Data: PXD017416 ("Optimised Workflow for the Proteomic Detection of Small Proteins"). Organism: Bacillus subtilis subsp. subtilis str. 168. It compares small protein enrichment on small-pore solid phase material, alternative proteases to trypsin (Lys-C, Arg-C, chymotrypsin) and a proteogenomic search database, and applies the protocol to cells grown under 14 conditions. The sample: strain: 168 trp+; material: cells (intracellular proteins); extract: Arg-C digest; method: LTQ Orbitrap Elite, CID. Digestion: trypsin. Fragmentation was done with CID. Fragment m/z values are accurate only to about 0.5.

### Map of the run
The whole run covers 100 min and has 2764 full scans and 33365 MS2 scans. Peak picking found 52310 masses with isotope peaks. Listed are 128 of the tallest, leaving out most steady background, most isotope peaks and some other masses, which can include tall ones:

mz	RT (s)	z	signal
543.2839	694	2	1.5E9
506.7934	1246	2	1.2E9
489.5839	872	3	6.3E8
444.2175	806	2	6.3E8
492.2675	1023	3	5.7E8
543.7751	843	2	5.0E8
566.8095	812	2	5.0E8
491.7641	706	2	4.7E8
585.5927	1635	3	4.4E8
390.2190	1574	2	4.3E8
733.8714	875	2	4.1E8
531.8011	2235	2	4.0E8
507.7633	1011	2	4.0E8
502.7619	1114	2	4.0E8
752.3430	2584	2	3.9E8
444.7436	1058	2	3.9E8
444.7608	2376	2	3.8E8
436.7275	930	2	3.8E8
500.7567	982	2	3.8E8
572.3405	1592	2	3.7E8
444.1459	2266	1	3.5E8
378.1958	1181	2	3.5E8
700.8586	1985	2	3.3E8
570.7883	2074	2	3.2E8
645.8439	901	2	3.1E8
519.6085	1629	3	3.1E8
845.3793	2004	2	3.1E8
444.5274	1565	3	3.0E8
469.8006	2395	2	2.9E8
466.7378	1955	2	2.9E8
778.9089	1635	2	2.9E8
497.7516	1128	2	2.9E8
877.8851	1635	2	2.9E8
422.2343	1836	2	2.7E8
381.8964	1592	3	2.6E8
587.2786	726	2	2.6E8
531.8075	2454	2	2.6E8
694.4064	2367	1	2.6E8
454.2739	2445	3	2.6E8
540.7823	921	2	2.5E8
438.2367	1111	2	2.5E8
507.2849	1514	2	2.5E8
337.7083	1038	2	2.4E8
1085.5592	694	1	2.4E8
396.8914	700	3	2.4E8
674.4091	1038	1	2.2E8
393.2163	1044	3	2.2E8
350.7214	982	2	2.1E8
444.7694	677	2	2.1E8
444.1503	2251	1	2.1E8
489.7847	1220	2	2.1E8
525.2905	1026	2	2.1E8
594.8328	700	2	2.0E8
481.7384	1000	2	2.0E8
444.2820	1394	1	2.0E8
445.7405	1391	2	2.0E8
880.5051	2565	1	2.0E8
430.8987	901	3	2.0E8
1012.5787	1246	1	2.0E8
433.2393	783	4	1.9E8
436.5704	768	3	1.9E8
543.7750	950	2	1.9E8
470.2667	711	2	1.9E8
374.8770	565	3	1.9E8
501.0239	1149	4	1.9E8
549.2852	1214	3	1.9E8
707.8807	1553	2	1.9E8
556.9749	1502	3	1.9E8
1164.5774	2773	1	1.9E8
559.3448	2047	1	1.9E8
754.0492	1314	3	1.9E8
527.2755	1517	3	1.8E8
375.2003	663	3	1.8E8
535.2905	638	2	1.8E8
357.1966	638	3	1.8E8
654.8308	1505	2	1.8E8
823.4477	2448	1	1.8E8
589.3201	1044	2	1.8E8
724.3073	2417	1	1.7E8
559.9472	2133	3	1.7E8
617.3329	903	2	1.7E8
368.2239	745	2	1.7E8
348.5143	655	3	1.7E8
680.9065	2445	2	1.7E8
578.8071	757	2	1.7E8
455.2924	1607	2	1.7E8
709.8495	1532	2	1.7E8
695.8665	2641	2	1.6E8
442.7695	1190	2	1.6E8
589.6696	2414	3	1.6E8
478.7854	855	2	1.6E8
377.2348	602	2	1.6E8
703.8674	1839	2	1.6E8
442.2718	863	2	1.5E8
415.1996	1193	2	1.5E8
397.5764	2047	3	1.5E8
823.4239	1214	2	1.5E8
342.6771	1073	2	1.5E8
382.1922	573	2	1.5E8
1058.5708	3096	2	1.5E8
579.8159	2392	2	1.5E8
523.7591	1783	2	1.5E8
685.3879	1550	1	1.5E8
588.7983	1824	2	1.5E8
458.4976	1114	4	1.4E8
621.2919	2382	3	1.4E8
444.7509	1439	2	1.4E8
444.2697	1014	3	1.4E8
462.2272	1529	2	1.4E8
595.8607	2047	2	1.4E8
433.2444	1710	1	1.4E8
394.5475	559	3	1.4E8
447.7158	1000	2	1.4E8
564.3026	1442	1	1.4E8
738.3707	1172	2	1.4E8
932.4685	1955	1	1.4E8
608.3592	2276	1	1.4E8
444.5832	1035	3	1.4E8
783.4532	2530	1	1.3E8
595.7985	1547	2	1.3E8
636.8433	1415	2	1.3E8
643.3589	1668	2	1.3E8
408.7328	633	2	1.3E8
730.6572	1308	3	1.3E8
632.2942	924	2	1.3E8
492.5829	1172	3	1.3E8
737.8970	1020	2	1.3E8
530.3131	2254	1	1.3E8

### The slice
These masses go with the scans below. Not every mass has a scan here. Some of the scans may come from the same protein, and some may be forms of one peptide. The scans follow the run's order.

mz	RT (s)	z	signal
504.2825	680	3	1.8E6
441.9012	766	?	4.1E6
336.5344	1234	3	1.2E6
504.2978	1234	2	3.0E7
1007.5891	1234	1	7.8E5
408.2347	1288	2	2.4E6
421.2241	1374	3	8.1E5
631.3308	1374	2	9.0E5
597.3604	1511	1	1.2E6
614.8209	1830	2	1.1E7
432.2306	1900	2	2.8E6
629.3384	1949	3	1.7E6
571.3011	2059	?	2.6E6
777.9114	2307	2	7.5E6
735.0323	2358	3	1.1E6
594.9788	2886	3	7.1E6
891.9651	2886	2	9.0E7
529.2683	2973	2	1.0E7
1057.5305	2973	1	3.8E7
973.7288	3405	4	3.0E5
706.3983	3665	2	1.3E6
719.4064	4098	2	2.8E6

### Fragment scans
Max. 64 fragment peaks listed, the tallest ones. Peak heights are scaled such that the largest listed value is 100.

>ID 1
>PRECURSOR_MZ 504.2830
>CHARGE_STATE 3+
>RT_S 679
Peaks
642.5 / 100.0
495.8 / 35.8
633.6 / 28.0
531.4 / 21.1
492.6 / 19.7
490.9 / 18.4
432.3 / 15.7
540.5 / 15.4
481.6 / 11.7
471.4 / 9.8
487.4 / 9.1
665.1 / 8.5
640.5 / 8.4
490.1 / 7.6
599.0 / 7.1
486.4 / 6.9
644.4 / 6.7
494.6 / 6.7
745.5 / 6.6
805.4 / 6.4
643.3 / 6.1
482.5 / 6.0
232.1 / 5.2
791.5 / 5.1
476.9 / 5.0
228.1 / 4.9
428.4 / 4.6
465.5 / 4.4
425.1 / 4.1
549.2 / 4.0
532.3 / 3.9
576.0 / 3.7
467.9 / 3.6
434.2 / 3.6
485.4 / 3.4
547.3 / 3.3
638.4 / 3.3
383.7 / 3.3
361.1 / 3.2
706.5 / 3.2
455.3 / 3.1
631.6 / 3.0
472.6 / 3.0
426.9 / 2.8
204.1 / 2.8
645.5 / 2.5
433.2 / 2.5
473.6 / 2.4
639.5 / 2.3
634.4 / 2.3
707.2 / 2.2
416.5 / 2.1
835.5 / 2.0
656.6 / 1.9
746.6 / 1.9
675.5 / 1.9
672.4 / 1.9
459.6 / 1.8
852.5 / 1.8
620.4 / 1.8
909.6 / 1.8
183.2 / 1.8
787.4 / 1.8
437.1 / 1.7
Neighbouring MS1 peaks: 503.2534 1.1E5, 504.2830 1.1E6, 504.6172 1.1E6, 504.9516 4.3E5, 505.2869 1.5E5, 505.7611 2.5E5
Assignment: VKSVSHQTLVAEGR
Probability: 0.99
From: Uncharacterized protein YrzA (yrzA, O32030)
Fragment matches:
228.1 → b2
232.1 → y2
361.1 → y3
383.7 → b7(2+)
432.3 → y4
433.2 → y4 13C
434.2 → b8(2+)
471.4 → y13(3+)
490.9 → b9(2+)
531.4 → y5
532.3 → y5 13C
540.5 → b10(2+) or y10-H2O(2+)
576.0 → b11(2+)
599.0 → y11(2+)
633.6 → y12-H2O(2+)
638.4 → b6
640.5 → b12(2+)
642.5 → y12(2+)
644.4 → y6
645.5 → y6 13C
706.5 → y13(2+)
745.5 → y7
746.6 → y7 13C

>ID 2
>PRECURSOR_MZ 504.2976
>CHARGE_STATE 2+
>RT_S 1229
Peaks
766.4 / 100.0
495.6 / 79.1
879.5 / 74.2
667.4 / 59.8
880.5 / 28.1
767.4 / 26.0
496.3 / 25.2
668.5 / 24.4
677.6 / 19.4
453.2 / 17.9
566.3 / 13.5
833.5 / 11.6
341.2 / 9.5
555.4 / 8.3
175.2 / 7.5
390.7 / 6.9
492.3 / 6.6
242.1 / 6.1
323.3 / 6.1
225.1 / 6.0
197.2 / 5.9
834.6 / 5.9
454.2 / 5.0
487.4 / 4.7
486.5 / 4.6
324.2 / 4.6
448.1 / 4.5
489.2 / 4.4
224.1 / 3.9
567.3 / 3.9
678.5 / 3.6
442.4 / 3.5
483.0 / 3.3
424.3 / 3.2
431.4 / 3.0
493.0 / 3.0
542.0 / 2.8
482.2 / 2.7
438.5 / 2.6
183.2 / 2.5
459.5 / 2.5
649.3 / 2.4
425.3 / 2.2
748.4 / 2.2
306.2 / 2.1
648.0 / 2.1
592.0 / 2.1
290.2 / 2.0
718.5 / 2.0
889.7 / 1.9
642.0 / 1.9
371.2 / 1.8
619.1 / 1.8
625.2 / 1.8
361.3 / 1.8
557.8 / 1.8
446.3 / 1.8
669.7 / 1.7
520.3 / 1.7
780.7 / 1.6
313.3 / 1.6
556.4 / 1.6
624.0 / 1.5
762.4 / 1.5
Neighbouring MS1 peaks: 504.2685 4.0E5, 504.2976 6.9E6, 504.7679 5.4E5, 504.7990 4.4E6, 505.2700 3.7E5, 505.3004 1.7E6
Assignment: KLVTLYDR
Probability: 0.99
From: Uncharacterized protein YkzF (ykzF, O31697)
Fragment matches:
175.2 → y1
224.1 → b2-H2O
225.1 → b2-NH3
242.1 → b2
290.2 → y2
323.3 → b3-H2O
341.2 → b3
424.3 → b4-H2O
442.4 → b4
453.2 → y3
454.2 → y3 13C
495.6 → prec-H2O(2+)
555.4 → b5
556.4 → b5 13C
566.3 → y4
567.3 → y4 13C
649.3 → y5-H2O
667.4 → y5
668.5 → y5 13C
718.5 → b6
748.4 → y6-H2O
766.4 → y6
767.4 → y6 13C
833.5 → b7
834.6 → b7 13C
879.5 → y7
880.5 → y7 13C

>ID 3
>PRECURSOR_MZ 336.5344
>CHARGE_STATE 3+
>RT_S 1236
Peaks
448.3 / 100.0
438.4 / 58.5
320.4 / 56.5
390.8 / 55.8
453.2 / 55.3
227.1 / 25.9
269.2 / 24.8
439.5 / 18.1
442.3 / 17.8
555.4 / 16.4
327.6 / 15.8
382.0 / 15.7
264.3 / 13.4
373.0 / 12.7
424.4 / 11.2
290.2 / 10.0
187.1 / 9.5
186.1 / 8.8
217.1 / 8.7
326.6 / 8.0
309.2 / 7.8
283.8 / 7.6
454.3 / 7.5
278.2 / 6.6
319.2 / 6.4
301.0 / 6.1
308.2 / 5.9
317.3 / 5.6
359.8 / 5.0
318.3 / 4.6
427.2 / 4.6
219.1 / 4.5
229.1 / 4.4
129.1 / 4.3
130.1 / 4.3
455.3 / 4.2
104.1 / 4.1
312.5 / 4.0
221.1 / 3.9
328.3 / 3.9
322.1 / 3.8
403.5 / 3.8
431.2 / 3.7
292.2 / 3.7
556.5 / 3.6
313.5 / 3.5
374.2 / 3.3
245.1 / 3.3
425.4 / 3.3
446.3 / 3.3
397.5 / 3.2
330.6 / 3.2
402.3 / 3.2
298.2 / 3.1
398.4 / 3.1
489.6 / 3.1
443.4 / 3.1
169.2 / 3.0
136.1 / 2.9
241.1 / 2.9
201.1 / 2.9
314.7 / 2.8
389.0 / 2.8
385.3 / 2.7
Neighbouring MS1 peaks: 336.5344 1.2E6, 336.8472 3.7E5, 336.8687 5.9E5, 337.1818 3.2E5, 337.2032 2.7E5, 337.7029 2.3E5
The same neutral mass as scan 2, in a different charge state and at about the same time. The peaks in common include that scan's b4, b5, y2 and y3.
Assignment: KLVTLYDR
Probability: 0.75
From: Uncharacterized protein YkzF (ykzF, O31697), if the peptide is right
Fragment matches:
136.1 → imm(Y)
227.1 → y3(2+)
269.2 → b5-H2O(2+)
290.2 → y2
442.3 → b4
443.4 → b4 13C
453.2 → y3
454.3 → y3 13C
555.4 → b5
556.5 → b5 13C

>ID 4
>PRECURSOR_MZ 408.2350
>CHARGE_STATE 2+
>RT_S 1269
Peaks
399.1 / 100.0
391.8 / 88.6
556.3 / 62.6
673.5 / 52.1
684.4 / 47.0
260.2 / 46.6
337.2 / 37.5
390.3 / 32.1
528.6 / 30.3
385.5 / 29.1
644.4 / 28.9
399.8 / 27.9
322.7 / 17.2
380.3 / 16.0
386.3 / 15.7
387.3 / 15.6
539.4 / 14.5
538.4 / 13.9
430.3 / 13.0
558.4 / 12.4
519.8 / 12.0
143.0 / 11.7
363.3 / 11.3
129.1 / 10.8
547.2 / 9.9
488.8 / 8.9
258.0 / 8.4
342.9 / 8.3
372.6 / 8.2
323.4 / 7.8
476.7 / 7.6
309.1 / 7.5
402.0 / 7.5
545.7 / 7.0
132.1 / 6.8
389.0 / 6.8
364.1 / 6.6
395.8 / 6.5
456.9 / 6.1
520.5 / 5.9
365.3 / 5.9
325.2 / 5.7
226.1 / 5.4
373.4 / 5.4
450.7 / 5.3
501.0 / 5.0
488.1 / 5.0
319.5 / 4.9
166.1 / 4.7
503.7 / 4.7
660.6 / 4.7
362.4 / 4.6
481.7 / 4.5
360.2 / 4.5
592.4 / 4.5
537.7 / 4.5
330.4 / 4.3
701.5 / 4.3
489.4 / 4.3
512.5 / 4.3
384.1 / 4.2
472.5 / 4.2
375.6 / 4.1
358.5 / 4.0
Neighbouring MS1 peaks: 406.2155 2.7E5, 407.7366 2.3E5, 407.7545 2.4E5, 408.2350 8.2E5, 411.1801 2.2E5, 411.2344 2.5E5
Assignment: AANEIGKI
Probability: 0.40
From: Flagellar hook-basal body complex protein FlhO (flhO, P39752), if the peptide is right
Fragment matches:
132.1 → y1
143.0 → b2
260.2 → y2
337.2 → y6(2+)
342.9 → b7(2+)
399.1 → prec-H2O(2+)
430.3 → y4
556.3 → b6
673.5 → y6
684.4 → b7

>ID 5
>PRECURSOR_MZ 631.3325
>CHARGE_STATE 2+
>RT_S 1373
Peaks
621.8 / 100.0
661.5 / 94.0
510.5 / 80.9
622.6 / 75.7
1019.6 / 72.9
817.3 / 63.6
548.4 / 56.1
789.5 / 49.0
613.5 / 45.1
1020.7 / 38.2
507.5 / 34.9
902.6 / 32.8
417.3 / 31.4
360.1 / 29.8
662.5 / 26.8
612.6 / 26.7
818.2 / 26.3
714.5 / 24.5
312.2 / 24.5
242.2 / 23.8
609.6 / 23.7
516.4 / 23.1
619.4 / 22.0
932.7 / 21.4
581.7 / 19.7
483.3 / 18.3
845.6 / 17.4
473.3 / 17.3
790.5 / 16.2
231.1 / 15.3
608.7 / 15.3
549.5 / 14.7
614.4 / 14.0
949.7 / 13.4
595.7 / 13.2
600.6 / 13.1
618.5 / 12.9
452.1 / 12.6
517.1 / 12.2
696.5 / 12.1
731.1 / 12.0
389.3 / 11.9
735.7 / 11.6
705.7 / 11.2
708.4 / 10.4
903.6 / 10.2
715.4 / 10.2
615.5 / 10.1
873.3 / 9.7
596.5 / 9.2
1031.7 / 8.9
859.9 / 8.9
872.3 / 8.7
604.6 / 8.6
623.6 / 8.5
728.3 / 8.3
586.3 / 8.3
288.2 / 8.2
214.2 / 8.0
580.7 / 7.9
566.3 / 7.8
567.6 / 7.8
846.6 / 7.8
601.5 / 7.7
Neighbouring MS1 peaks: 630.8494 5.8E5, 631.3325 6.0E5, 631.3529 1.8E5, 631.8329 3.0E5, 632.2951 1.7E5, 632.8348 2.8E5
Assignment: TEELKLMGANR
Probability: 0.99
From: Transcription repressor NadR (nadR, P39667)
Fragment matches:
231.1 → b2
360.1 → b3 or y3
417.3 → y4
452.1 → y8(2+) or b8(2+)
473.3 → b4
516.4 → y9(2+)
548.4 → y5
549.5 → y5 13C
580.7 → y10(2+)
661.5 → y6
662.5 → y6 13C
696.5 → b6-H2O
714.5 → b6
715.4 → b6 13C
789.5 → y7
790.5 → y7 13C
845.6 → b7
846.6 → b7 13C
902.6 → y8
903.6 → y8 13C
1031.7 → y9

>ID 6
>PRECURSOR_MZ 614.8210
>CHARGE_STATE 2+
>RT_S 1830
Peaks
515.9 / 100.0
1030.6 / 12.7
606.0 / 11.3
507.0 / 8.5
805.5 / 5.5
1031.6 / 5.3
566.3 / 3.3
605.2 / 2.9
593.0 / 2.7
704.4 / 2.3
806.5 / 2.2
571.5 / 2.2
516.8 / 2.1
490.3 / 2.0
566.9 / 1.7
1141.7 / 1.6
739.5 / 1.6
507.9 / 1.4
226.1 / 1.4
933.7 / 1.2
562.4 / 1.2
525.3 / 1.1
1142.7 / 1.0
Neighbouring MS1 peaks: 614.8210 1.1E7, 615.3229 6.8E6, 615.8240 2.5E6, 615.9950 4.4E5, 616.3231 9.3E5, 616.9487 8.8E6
Assignment: PTPQTVDALMR
Probability: 0.99
From: Small ribosomal subunit protein uS10 (rpsJ, P21471)
Fragment matches:
490.3 → y4
507.0 → y9-H2O(2+)
515.9 → y9(2+)
525.3 → b5
566.3 → y10(2+)
605.2 → y5
606.0 → prec-H2O(2+)
704.4 → y6
739.5 → b7
805.5 → y7
806.5 → y7 13C
1030.6 → y9
1031.6 → y9 13C

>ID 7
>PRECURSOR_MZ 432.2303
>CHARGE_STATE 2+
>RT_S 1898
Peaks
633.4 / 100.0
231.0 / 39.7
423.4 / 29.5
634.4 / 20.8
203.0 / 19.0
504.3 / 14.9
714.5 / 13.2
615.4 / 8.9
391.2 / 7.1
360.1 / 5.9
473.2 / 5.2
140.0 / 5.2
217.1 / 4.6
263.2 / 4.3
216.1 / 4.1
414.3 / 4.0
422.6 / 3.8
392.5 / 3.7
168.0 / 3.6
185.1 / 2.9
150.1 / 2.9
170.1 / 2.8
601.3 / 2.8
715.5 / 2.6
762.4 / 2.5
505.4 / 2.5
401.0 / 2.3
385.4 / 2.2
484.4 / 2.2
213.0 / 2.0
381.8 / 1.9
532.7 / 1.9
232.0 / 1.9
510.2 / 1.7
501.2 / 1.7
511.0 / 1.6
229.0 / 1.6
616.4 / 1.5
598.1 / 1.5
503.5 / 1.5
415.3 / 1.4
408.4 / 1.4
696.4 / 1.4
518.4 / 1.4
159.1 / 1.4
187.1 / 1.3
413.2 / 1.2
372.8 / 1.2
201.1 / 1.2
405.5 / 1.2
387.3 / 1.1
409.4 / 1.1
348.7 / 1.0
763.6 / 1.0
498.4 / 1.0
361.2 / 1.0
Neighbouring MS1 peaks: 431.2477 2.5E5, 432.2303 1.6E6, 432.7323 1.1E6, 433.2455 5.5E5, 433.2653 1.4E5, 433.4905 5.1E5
Against scan 5, the neutral mass is about 398.20 Da lighter. Recurring here: scan 5's b2, b4 and b6. Shifted by that mass: that scan's y5 to 150.1 (y1 here), y6 to 263.2 (y2 here), y7 to 391.2 (y3 here), y8 to 504.3 (y4 here), y9 to 633.4 (y5 here).
Assignment: TEELKLM
Probability: 0.99
From: Transcription repressor NadR (nadR, P39667)
Fragment matches:
150.1 → y1
203.0 → a2
231.0 → b2
263.2 → y2
360.1 → b3
361.2 → b3 13C
391.2 → y3
423.4 → prec-H2O(2+)
473.2 → b4
504.3 → y4
505.4 → y4 13C
601.3 → b5
615.4 → y5-H2O
616.4 → y5-H2O 13C
633.4 → y5
634.4 → y5 13C
714.5 → b6
715.5 → b6 13C
762.4 → y6
763.6 → y6 13C

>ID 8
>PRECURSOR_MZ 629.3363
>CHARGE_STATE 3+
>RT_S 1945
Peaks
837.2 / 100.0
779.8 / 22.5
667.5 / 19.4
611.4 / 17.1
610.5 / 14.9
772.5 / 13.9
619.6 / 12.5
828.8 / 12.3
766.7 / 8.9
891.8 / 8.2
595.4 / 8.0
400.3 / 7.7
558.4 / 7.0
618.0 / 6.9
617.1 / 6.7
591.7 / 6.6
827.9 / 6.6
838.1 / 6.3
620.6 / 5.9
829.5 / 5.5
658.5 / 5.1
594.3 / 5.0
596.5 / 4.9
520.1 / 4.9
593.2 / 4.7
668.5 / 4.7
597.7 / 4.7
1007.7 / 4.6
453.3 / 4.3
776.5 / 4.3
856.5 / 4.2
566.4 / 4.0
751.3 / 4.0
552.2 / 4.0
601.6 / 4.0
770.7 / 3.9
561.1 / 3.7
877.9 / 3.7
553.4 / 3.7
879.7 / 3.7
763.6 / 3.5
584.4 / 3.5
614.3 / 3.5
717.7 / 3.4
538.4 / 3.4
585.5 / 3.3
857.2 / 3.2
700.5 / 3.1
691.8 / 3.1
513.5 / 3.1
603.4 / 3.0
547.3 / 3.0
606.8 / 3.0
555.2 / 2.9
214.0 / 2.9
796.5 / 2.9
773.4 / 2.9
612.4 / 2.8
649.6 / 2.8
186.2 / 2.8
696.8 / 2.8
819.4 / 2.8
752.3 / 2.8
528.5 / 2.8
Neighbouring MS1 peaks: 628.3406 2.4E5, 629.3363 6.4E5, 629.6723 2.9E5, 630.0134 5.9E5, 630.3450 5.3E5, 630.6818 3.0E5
Against scan 2, the neutral mass is about 878.41 Da heavier. The peaks in common include that scan's y3, y4, y5 and y6.
Assignment: NVDGTTYKKLVTLYDR
Probability: 0.99
From: Uncharacterized protein YkzF (ykzF, O31697)
Fragment matches:
186.2 → a2
214.0 → b2
453.3 → y3
566.4 → y4
610.5 → b11(2+)
667.5 → y5
668.5 → y5 13C
700.5 → y11(2+)
751.3 → b7
766.7 → y6
779.8 → y13(2+)
837.2 → y14(2+)
856.5 → b15(2+)

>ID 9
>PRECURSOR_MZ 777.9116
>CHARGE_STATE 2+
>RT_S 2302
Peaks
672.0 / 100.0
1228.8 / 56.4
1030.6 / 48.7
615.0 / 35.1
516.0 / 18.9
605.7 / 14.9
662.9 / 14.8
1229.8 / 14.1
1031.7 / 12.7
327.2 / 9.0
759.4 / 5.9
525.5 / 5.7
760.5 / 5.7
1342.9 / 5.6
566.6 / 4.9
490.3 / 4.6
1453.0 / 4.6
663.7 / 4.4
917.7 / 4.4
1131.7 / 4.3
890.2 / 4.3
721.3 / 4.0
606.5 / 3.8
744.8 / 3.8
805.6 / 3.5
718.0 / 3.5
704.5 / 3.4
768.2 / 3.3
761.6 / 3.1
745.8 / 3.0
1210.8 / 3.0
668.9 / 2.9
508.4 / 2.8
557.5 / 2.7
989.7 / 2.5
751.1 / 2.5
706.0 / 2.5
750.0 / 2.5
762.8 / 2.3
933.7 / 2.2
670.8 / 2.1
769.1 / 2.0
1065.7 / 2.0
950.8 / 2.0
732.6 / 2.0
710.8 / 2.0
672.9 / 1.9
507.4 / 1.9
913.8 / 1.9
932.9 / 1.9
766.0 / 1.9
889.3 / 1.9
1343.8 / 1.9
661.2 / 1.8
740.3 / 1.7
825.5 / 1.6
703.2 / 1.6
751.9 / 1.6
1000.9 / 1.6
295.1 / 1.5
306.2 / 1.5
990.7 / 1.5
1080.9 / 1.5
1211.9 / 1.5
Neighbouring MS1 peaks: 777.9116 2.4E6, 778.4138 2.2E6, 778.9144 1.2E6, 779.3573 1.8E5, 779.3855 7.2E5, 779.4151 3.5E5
Compared with scan 6, this peptide measures about 326.18 Da heavier. Shared peaks include that scan's y4, y6, y7, y9, y9(2+) and y10(2+). Shifted by that mass: that scan's b7 to 1065.7 (b10 here).
Assignment: IVNPTPQTVDALMR
Probability: 0.99
From: Small ribosomal subunit protein uS10 (rpsJ, P21471)
Fragment matches:
327.2 → b3
490.3 → y4
508.4 → b5-NH3
516.0 → y9(2+)
525.5 → b5
566.6 → y10(2+)
605.7 → y5 or b6-NH3
615.0 → y11(2+)
662.9 → y12-H2O(2+)
672.0 → y12(2+)
704.5 → y6
805.6 → y7
950.8 → b9
1030.6 → y9
1031.7 → y9 13C
1065.7 → b10
1131.7 → y10
1210.8 → y11-H2O
1211.9 → y11-H2O 13C
1228.8 → y11
1229.8 → y11 13C
1342.9 → y12
1343.8 → y12 13C

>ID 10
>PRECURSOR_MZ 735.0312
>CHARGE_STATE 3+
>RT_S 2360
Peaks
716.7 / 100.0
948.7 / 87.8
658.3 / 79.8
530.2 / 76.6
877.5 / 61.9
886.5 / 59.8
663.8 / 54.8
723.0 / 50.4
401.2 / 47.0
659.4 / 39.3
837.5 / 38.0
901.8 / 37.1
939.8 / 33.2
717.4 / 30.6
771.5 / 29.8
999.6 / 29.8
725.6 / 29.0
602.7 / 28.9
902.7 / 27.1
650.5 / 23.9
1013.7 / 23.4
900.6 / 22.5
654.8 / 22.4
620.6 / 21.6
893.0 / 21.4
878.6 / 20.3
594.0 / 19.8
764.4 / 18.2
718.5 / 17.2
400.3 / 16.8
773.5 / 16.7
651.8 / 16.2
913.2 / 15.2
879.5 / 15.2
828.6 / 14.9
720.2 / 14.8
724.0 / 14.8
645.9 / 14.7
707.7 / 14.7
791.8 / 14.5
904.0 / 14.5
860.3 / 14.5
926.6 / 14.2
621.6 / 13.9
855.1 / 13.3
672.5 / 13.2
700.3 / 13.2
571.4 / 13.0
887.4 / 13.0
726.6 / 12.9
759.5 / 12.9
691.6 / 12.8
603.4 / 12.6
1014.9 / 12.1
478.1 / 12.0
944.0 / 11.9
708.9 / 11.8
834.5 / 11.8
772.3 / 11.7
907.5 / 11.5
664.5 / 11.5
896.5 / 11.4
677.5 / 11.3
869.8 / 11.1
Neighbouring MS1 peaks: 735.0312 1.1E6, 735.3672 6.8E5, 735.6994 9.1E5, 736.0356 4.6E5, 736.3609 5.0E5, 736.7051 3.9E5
Assignment: FC(+57.02)AVKTGLPTELDLQEPER
Probability: 0.99
From: Lipoyl synthase (lipA, O32129)
Fragment matches:
401.2 → y3
530.2 → y4
658.3 → y5
663.8 → y11(2+)
716.7 → b13(2+)
764.4 → b7
771.5 → y6
772.3 → y6 13C
773.5 → b14(2+)
837.5 → b15(2+)
877.5 → b8
878.6 → b8 13C
886.5 → y7
887.4 → y7 13C
901.8 → b16(2+)
913.2 → y16(2+)
948.7 → y17(2+)
999.6 → y8

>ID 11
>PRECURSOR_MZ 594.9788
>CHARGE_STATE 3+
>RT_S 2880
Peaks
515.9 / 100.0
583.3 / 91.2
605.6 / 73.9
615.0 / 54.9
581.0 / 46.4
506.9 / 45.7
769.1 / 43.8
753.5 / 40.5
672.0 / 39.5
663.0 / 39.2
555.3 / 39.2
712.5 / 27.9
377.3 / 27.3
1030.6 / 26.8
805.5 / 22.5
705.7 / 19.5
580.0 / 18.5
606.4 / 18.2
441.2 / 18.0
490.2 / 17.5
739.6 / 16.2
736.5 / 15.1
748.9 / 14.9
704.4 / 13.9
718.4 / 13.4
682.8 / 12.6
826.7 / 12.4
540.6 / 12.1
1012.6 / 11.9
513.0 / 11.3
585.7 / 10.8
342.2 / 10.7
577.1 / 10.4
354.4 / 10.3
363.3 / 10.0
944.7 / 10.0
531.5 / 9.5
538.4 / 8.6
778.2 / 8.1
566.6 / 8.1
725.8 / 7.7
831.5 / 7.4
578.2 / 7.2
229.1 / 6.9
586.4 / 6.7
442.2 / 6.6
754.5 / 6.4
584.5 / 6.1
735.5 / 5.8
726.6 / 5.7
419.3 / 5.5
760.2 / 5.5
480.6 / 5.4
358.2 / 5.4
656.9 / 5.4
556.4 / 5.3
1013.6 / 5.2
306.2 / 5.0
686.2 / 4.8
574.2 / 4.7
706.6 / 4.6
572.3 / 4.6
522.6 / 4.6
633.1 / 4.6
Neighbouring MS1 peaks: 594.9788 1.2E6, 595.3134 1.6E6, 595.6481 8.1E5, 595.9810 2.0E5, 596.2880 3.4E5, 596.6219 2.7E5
Against scan 9, the neutral mass is about 228.11 Da heavier. Shared peaks include that scan's y4, y6, y7, y9, y9(2+), y10(2+), y11(2+) and y12(2+). Shifted by that mass: scan 9's b3 to 555.3 (b5 here), b5 to 753.5 (b7 here).
Assignment: IDIVNPTPQTVDALMR
Probability: 0.99
From: Small ribosomal subunit protein uS10 (rpsJ, P21471)
Fragment matches:
229.1 → b2
306.2 → y2
342.2 → b3
419.3 → y3
441.2 → b4
442.2 → b4 13C
490.2 → y4
515.9 → y9(2+)
531.5 → b10-H2O(2+)
538.4 → b5-NH3
540.6 → b10(2+)
555.3 → b5
556.4 → b5 13C
566.6 → y10(2+)
581.0 → b11-H2O(2+)
605.6 → y5
606.4 → y5 13C
615.0 → y11(2+)
663.0 → y12-H2O(2+)
672.0 → y12(2+)
682.8 → b13(2+)
704.4 → y6
712.5 → y13-H2O(2+)
735.5 → b7-H2O
736.5 → b7-NH3
739.6 → b14(2+)
753.5 → b7
754.5 → b7 13C
769.1 → y14-H2O(2+)
778.2 → y14(2+)
805.5 → y7
1030.6 → y9

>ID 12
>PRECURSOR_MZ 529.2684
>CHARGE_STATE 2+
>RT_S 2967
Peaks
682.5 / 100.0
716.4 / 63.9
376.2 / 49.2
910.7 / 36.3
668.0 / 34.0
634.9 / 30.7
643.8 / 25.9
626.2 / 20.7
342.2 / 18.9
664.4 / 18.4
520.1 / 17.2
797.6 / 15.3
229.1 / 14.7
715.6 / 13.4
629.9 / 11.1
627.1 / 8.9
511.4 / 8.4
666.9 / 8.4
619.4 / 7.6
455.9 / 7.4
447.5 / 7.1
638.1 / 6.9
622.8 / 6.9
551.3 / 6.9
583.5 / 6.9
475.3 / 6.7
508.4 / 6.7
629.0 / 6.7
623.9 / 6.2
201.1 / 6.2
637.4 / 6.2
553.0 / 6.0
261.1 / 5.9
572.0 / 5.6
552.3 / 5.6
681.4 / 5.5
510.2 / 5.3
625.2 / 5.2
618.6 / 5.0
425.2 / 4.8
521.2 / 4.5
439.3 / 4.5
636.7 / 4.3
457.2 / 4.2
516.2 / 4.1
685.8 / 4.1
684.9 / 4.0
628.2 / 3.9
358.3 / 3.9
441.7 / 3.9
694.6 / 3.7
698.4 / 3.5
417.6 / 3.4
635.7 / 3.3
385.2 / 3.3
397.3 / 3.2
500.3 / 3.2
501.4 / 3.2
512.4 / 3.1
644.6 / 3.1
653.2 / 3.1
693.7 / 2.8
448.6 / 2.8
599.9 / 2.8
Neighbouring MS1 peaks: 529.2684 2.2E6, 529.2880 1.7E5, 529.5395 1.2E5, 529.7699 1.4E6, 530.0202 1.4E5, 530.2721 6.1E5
Assignment: LDLPSGVDIE
Probability: 0.99
From: Small ribosomal subunit protein uS10 (rpsJ, P21471)
Fragment matches:
229.1 → b2
261.1 → y2
342.2 → b3
358.3 → y3-H2O
376.2 → y3
439.3 → b4
475.3 → y4
508.4 → b5-H2O
520.1 → prec-H2O(2+)
583.5 → b6
619.4 → y6
664.4 → b7-H2O
682.5 → b7
698.4 → y7-H2O
716.4 → y7
797.6 → b8
910.7 → b9

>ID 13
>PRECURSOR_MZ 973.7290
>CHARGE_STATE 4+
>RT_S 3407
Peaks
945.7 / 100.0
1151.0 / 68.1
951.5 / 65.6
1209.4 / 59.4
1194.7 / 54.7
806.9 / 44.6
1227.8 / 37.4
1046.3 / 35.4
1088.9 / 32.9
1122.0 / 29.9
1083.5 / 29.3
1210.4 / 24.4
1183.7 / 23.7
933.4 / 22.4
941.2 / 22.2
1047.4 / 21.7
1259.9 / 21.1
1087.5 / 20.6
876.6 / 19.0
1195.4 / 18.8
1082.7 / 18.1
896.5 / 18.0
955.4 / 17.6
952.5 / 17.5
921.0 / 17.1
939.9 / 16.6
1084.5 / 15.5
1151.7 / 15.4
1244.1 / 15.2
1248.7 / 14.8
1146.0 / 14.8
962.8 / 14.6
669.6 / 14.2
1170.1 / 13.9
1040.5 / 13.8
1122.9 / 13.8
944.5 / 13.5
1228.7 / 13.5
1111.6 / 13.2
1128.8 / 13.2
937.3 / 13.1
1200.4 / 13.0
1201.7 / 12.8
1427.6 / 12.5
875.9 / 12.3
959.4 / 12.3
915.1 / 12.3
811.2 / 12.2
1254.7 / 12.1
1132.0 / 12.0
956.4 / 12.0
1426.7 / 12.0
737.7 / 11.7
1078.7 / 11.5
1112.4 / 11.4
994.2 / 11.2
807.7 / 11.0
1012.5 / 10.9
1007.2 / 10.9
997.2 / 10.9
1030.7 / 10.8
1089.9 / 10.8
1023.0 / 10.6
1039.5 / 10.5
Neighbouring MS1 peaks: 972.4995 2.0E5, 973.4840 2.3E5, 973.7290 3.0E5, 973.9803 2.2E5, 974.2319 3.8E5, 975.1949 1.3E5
Assignment: LPVMSVQ(+0.98)FHPEAHPGPAESEWIFDDYLKNVIPAR with an M+1 precursor
Probability: 0.55
Close rivals: LPVMSVQFHPEAHPGPAESEWIFDDYLKN(+0.98)VIPAR with an M+1 precursor (prob. 0.30); LPVMSVQ(+0.98)FHPEAHPGPAESEWIFDDYLKN(+0.98)VIPAR (prob. 0.05)
From: Carbamoyl phosphate synthase arginine-specific small chain (carA, P36838)
Fragment matches for the first candidate:
669.6 → b12(2+) or y6
806.9 → y21(3+)
951.5 → y25(3+)
1007.2 → b19(2+)
1040.5 → b9
1046.3 → y27(3+)
1088.9 → y28(3+)
1132.0 → y19(2+)
1151.0 → y30(3+)
1194.7 → y31(3+)
1209.4 → y21(2+)
1227.8 → y32(3+)
1248.7 → b11-H2O

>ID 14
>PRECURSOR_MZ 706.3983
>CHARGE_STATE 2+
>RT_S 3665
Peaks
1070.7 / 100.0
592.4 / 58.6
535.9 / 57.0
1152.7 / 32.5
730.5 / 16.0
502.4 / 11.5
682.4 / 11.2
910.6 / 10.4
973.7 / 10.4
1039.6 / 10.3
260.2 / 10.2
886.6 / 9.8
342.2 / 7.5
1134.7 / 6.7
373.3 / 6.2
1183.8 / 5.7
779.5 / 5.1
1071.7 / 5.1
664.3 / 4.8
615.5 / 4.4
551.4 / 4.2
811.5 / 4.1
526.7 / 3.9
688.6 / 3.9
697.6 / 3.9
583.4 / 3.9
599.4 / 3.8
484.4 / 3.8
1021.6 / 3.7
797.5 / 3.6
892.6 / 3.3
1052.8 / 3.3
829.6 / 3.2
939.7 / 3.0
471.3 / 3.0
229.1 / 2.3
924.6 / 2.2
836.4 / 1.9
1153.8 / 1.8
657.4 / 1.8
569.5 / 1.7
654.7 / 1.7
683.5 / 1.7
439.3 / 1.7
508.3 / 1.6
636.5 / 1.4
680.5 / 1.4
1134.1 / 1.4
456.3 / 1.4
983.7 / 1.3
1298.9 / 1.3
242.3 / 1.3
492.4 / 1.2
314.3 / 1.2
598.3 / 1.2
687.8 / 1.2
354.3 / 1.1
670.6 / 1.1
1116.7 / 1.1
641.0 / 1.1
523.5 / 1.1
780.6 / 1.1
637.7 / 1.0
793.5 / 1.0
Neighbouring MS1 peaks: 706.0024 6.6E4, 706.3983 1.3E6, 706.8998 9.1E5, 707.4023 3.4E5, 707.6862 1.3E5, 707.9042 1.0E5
Relative to scan 12, this peptide measures about 354.26 Da heavier. The peaks in common include scan 12's b2, b3, b6, b7, b8 and b9. Shifted by that mass: that scan's y2 to 615.5 (y5 here), y3 to 730.5 (y6 here), y4 to 829.6 (y7 here), y6 to 973.7 (y9 here), y7 to 1070.7 (y10 here).
Assignment: LDLPSGVDIEIKL
Probability: 0.99
From: Small ribosomal subunit protein uS10 (rpsJ, P21471)
Fragment matches:
229.1 → b2
260.2 → y2
342.2 → b3
373.3 → y3
484.4 → y4-H2O
502.4 → y4
535.9 → y10(2+)
583.4 → b6
592.4 → y11(2+)
615.5 → y5
664.3 → b7-H2O
682.4 → b7
683.5 → b7 13C
697.6 → prec-H2O(2+)
730.5 → y6
779.5 → b8-H2O
780.6 → b8-H2O 13C
797.5 → b8
829.6 → y7
886.6 → y8
892.6 → b9-H2O
910.6 → b9
973.7 → y9
1021.6 → b10-H2O
1039.6 → b10
1052.8 → y10-H2O
1070.7 → y10
1071.7 → y10 13C
1134.7 → b11-H2O
1152.7 → b11
1153.8 → b11 13C
1183.8 → y11

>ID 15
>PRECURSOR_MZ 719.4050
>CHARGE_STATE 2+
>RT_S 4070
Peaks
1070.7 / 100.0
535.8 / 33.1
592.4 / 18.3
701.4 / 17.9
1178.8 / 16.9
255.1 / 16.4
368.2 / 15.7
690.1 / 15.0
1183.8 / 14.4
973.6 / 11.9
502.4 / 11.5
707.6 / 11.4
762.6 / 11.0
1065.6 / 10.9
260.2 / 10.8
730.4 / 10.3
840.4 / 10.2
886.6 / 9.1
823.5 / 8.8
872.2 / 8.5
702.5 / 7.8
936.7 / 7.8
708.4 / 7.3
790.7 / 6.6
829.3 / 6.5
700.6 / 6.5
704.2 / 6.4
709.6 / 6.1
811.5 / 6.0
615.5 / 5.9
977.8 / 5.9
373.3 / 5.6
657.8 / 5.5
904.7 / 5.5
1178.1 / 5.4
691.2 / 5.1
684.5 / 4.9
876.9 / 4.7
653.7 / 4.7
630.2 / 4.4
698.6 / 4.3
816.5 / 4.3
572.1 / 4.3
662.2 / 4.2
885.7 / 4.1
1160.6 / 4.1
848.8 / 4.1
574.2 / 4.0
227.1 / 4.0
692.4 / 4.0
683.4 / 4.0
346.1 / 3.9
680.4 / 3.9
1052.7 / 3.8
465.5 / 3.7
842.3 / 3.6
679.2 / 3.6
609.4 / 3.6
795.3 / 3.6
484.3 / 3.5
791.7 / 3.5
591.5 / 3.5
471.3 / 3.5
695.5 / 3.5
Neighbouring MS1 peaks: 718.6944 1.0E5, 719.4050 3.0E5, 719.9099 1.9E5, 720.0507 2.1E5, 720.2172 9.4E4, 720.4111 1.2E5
Relative to scan 14, this peptide measures about 26.01 Da heavier. The peaks in common include that scan's y4, y5, y6, y8, y9, y10, y10(2+) and y11. Moved by the same mass: scan 14's b2 to 255.1, b3 to 368.2, b6 to 609.4, b7 to 708.4, b8 to 823.5.
Assignment: (+26.02)-LDLPSGVDIEIKL
Probability: 0.85
From: Small ribosomal subunit protein uS10 (rpsJ, P21471)
Fragment matches:
227.1 → a2
255.1 → b2
260.2 → y2
368.2 → b3
373.3 → y3
484.3 → y4-H2O
502.4 → y4
535.8 → y10(2+)
592.4 → y11(2+) or b6-NH3
609.4 → b6
615.5 → y5
680.4 → a7
708.4 → b7
730.4 → y6
811.5 → y7-H2O
823.5 → b8
886.6 → y8
936.7 → b9
973.6 → y9
1052.7 → y10-H2O
1065.6 → b10
1070.7 → y10
1160.6 → b11-H2O
1178.8 → b11
1183.8 → y11

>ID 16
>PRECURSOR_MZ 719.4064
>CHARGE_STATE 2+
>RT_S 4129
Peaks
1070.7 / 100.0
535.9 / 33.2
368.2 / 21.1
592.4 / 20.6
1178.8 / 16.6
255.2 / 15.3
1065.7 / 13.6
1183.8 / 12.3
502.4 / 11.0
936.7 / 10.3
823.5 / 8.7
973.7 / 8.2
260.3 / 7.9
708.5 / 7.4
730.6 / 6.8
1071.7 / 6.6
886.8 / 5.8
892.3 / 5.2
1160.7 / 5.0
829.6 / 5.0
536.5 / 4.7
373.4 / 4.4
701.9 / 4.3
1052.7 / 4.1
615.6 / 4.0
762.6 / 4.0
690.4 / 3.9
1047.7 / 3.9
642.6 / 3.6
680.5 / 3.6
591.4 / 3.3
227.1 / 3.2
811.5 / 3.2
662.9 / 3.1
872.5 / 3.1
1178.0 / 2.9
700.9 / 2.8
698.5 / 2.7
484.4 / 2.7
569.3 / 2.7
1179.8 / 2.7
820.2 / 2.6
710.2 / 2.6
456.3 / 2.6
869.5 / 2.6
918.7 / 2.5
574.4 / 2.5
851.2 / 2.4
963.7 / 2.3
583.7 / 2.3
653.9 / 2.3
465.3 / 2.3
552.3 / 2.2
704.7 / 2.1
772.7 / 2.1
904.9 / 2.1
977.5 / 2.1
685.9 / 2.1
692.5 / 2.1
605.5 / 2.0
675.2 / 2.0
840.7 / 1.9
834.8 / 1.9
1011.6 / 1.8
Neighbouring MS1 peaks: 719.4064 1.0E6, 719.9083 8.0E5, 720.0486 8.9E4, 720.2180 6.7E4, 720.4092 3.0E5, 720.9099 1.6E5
Same precursor as scan 15. The peaks in common include scan 15's y3, y4, y5, y6, y9, y10, y10(2+) and y11.
Assignment: (+26.02)-LDLPSGVDIEIKL
Probability: 0.85
From: Small ribosomal subunit protein uS10 (rpsJ, P21471)
Fragment matches:
255.2 → b2
260.3 → y2
368.2 → b3
373.4 → y3
465.3 → b4
484.4 → y4-H2O
502.4 → y4
535.9 → y10(2+)
552.3 → b5
591.4 → b6-H2O
592.4 → y11(2+) or b6-NH3
615.6 → y5
680.5 → a7
690.4 → b7-H2O
708.5 → b7
730.6 → y6
811.5 → y7-H2O
823.5 → b8
829.6 → y7
918.7 → b9-H2O
936.7 → b9
973.7 → y9
1052.7 → y10-H2O
1065.7 → b10
1070.7 → y10
1071.7 → y10 13C
1160.7 → b11-H2O
1178.8 → b11
1179.8 → b11 13C
1183.8 → y11

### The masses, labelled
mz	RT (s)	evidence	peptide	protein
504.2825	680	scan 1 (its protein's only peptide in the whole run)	VKSVSHQTLVAEGR	yrzA (rests on one peptide)
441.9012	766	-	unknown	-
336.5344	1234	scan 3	KLVTLYDR (uncertain)	ykzF, if the peptide is right
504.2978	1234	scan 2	KLVTLYDR	ykzF
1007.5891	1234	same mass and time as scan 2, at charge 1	KLVTLYDR	ykzF
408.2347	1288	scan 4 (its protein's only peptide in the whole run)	AANEIGKI (only a guess)	flhO, if the peptide is right (rests on one peptide)
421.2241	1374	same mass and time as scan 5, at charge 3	TEELKLMGANR	nadR
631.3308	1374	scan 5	TEELKLMGANR	nadR
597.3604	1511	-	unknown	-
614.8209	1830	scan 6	PTPQTVDALMR	rpsJ
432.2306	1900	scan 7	TEELKLM	nadR
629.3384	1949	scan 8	NVDGTTYKKLVTLYDR	ykzF
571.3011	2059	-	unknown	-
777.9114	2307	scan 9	IVNPTPQTVDALMR	rpsJ
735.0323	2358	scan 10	FC(+57.02)AVKTGLPTELDLQEPER	lipA
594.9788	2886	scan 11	IDIVNPTPQTVDALMR	rpsJ
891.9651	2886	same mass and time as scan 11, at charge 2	IDIVNPTPQTVDALMR	rpsJ
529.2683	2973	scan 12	LDLPSGVDIE	rpsJ
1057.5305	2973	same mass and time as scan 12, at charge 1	LDLPSGVDIE	rpsJ
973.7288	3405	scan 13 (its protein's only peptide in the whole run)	LPVMSVQ(+0.98)FHPEAHPGPAESEWIFDDYLKNVIPAR with an M+1 precursor (uncertain)	carA (rests on one peptide)
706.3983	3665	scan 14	LDLPSGVDIEIKL	rpsJ
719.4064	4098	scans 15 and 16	(+26.02)-LDLPSGVDIEIKL	rpsJ

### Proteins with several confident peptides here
- Scans 2 and 8: 2 peptides of Uncharacterized protein YkzF (ykzF, O31697). These scans cover residues 45-60 of its 65 residues. Scan 3 may belong here too.
- Scans 5 and 7: 2 peptides of Transcription repressor NadR (nadR, P39667). These scans cover residues 2-12 of its 180 residues.
- Scans 6, 9, 11, 12, 14, 15 and 16: 5 peptides of Small ribosomal subunit protein uS10 (rpsJ, P21471). These scans cover residues 74-102 of its 102 residues.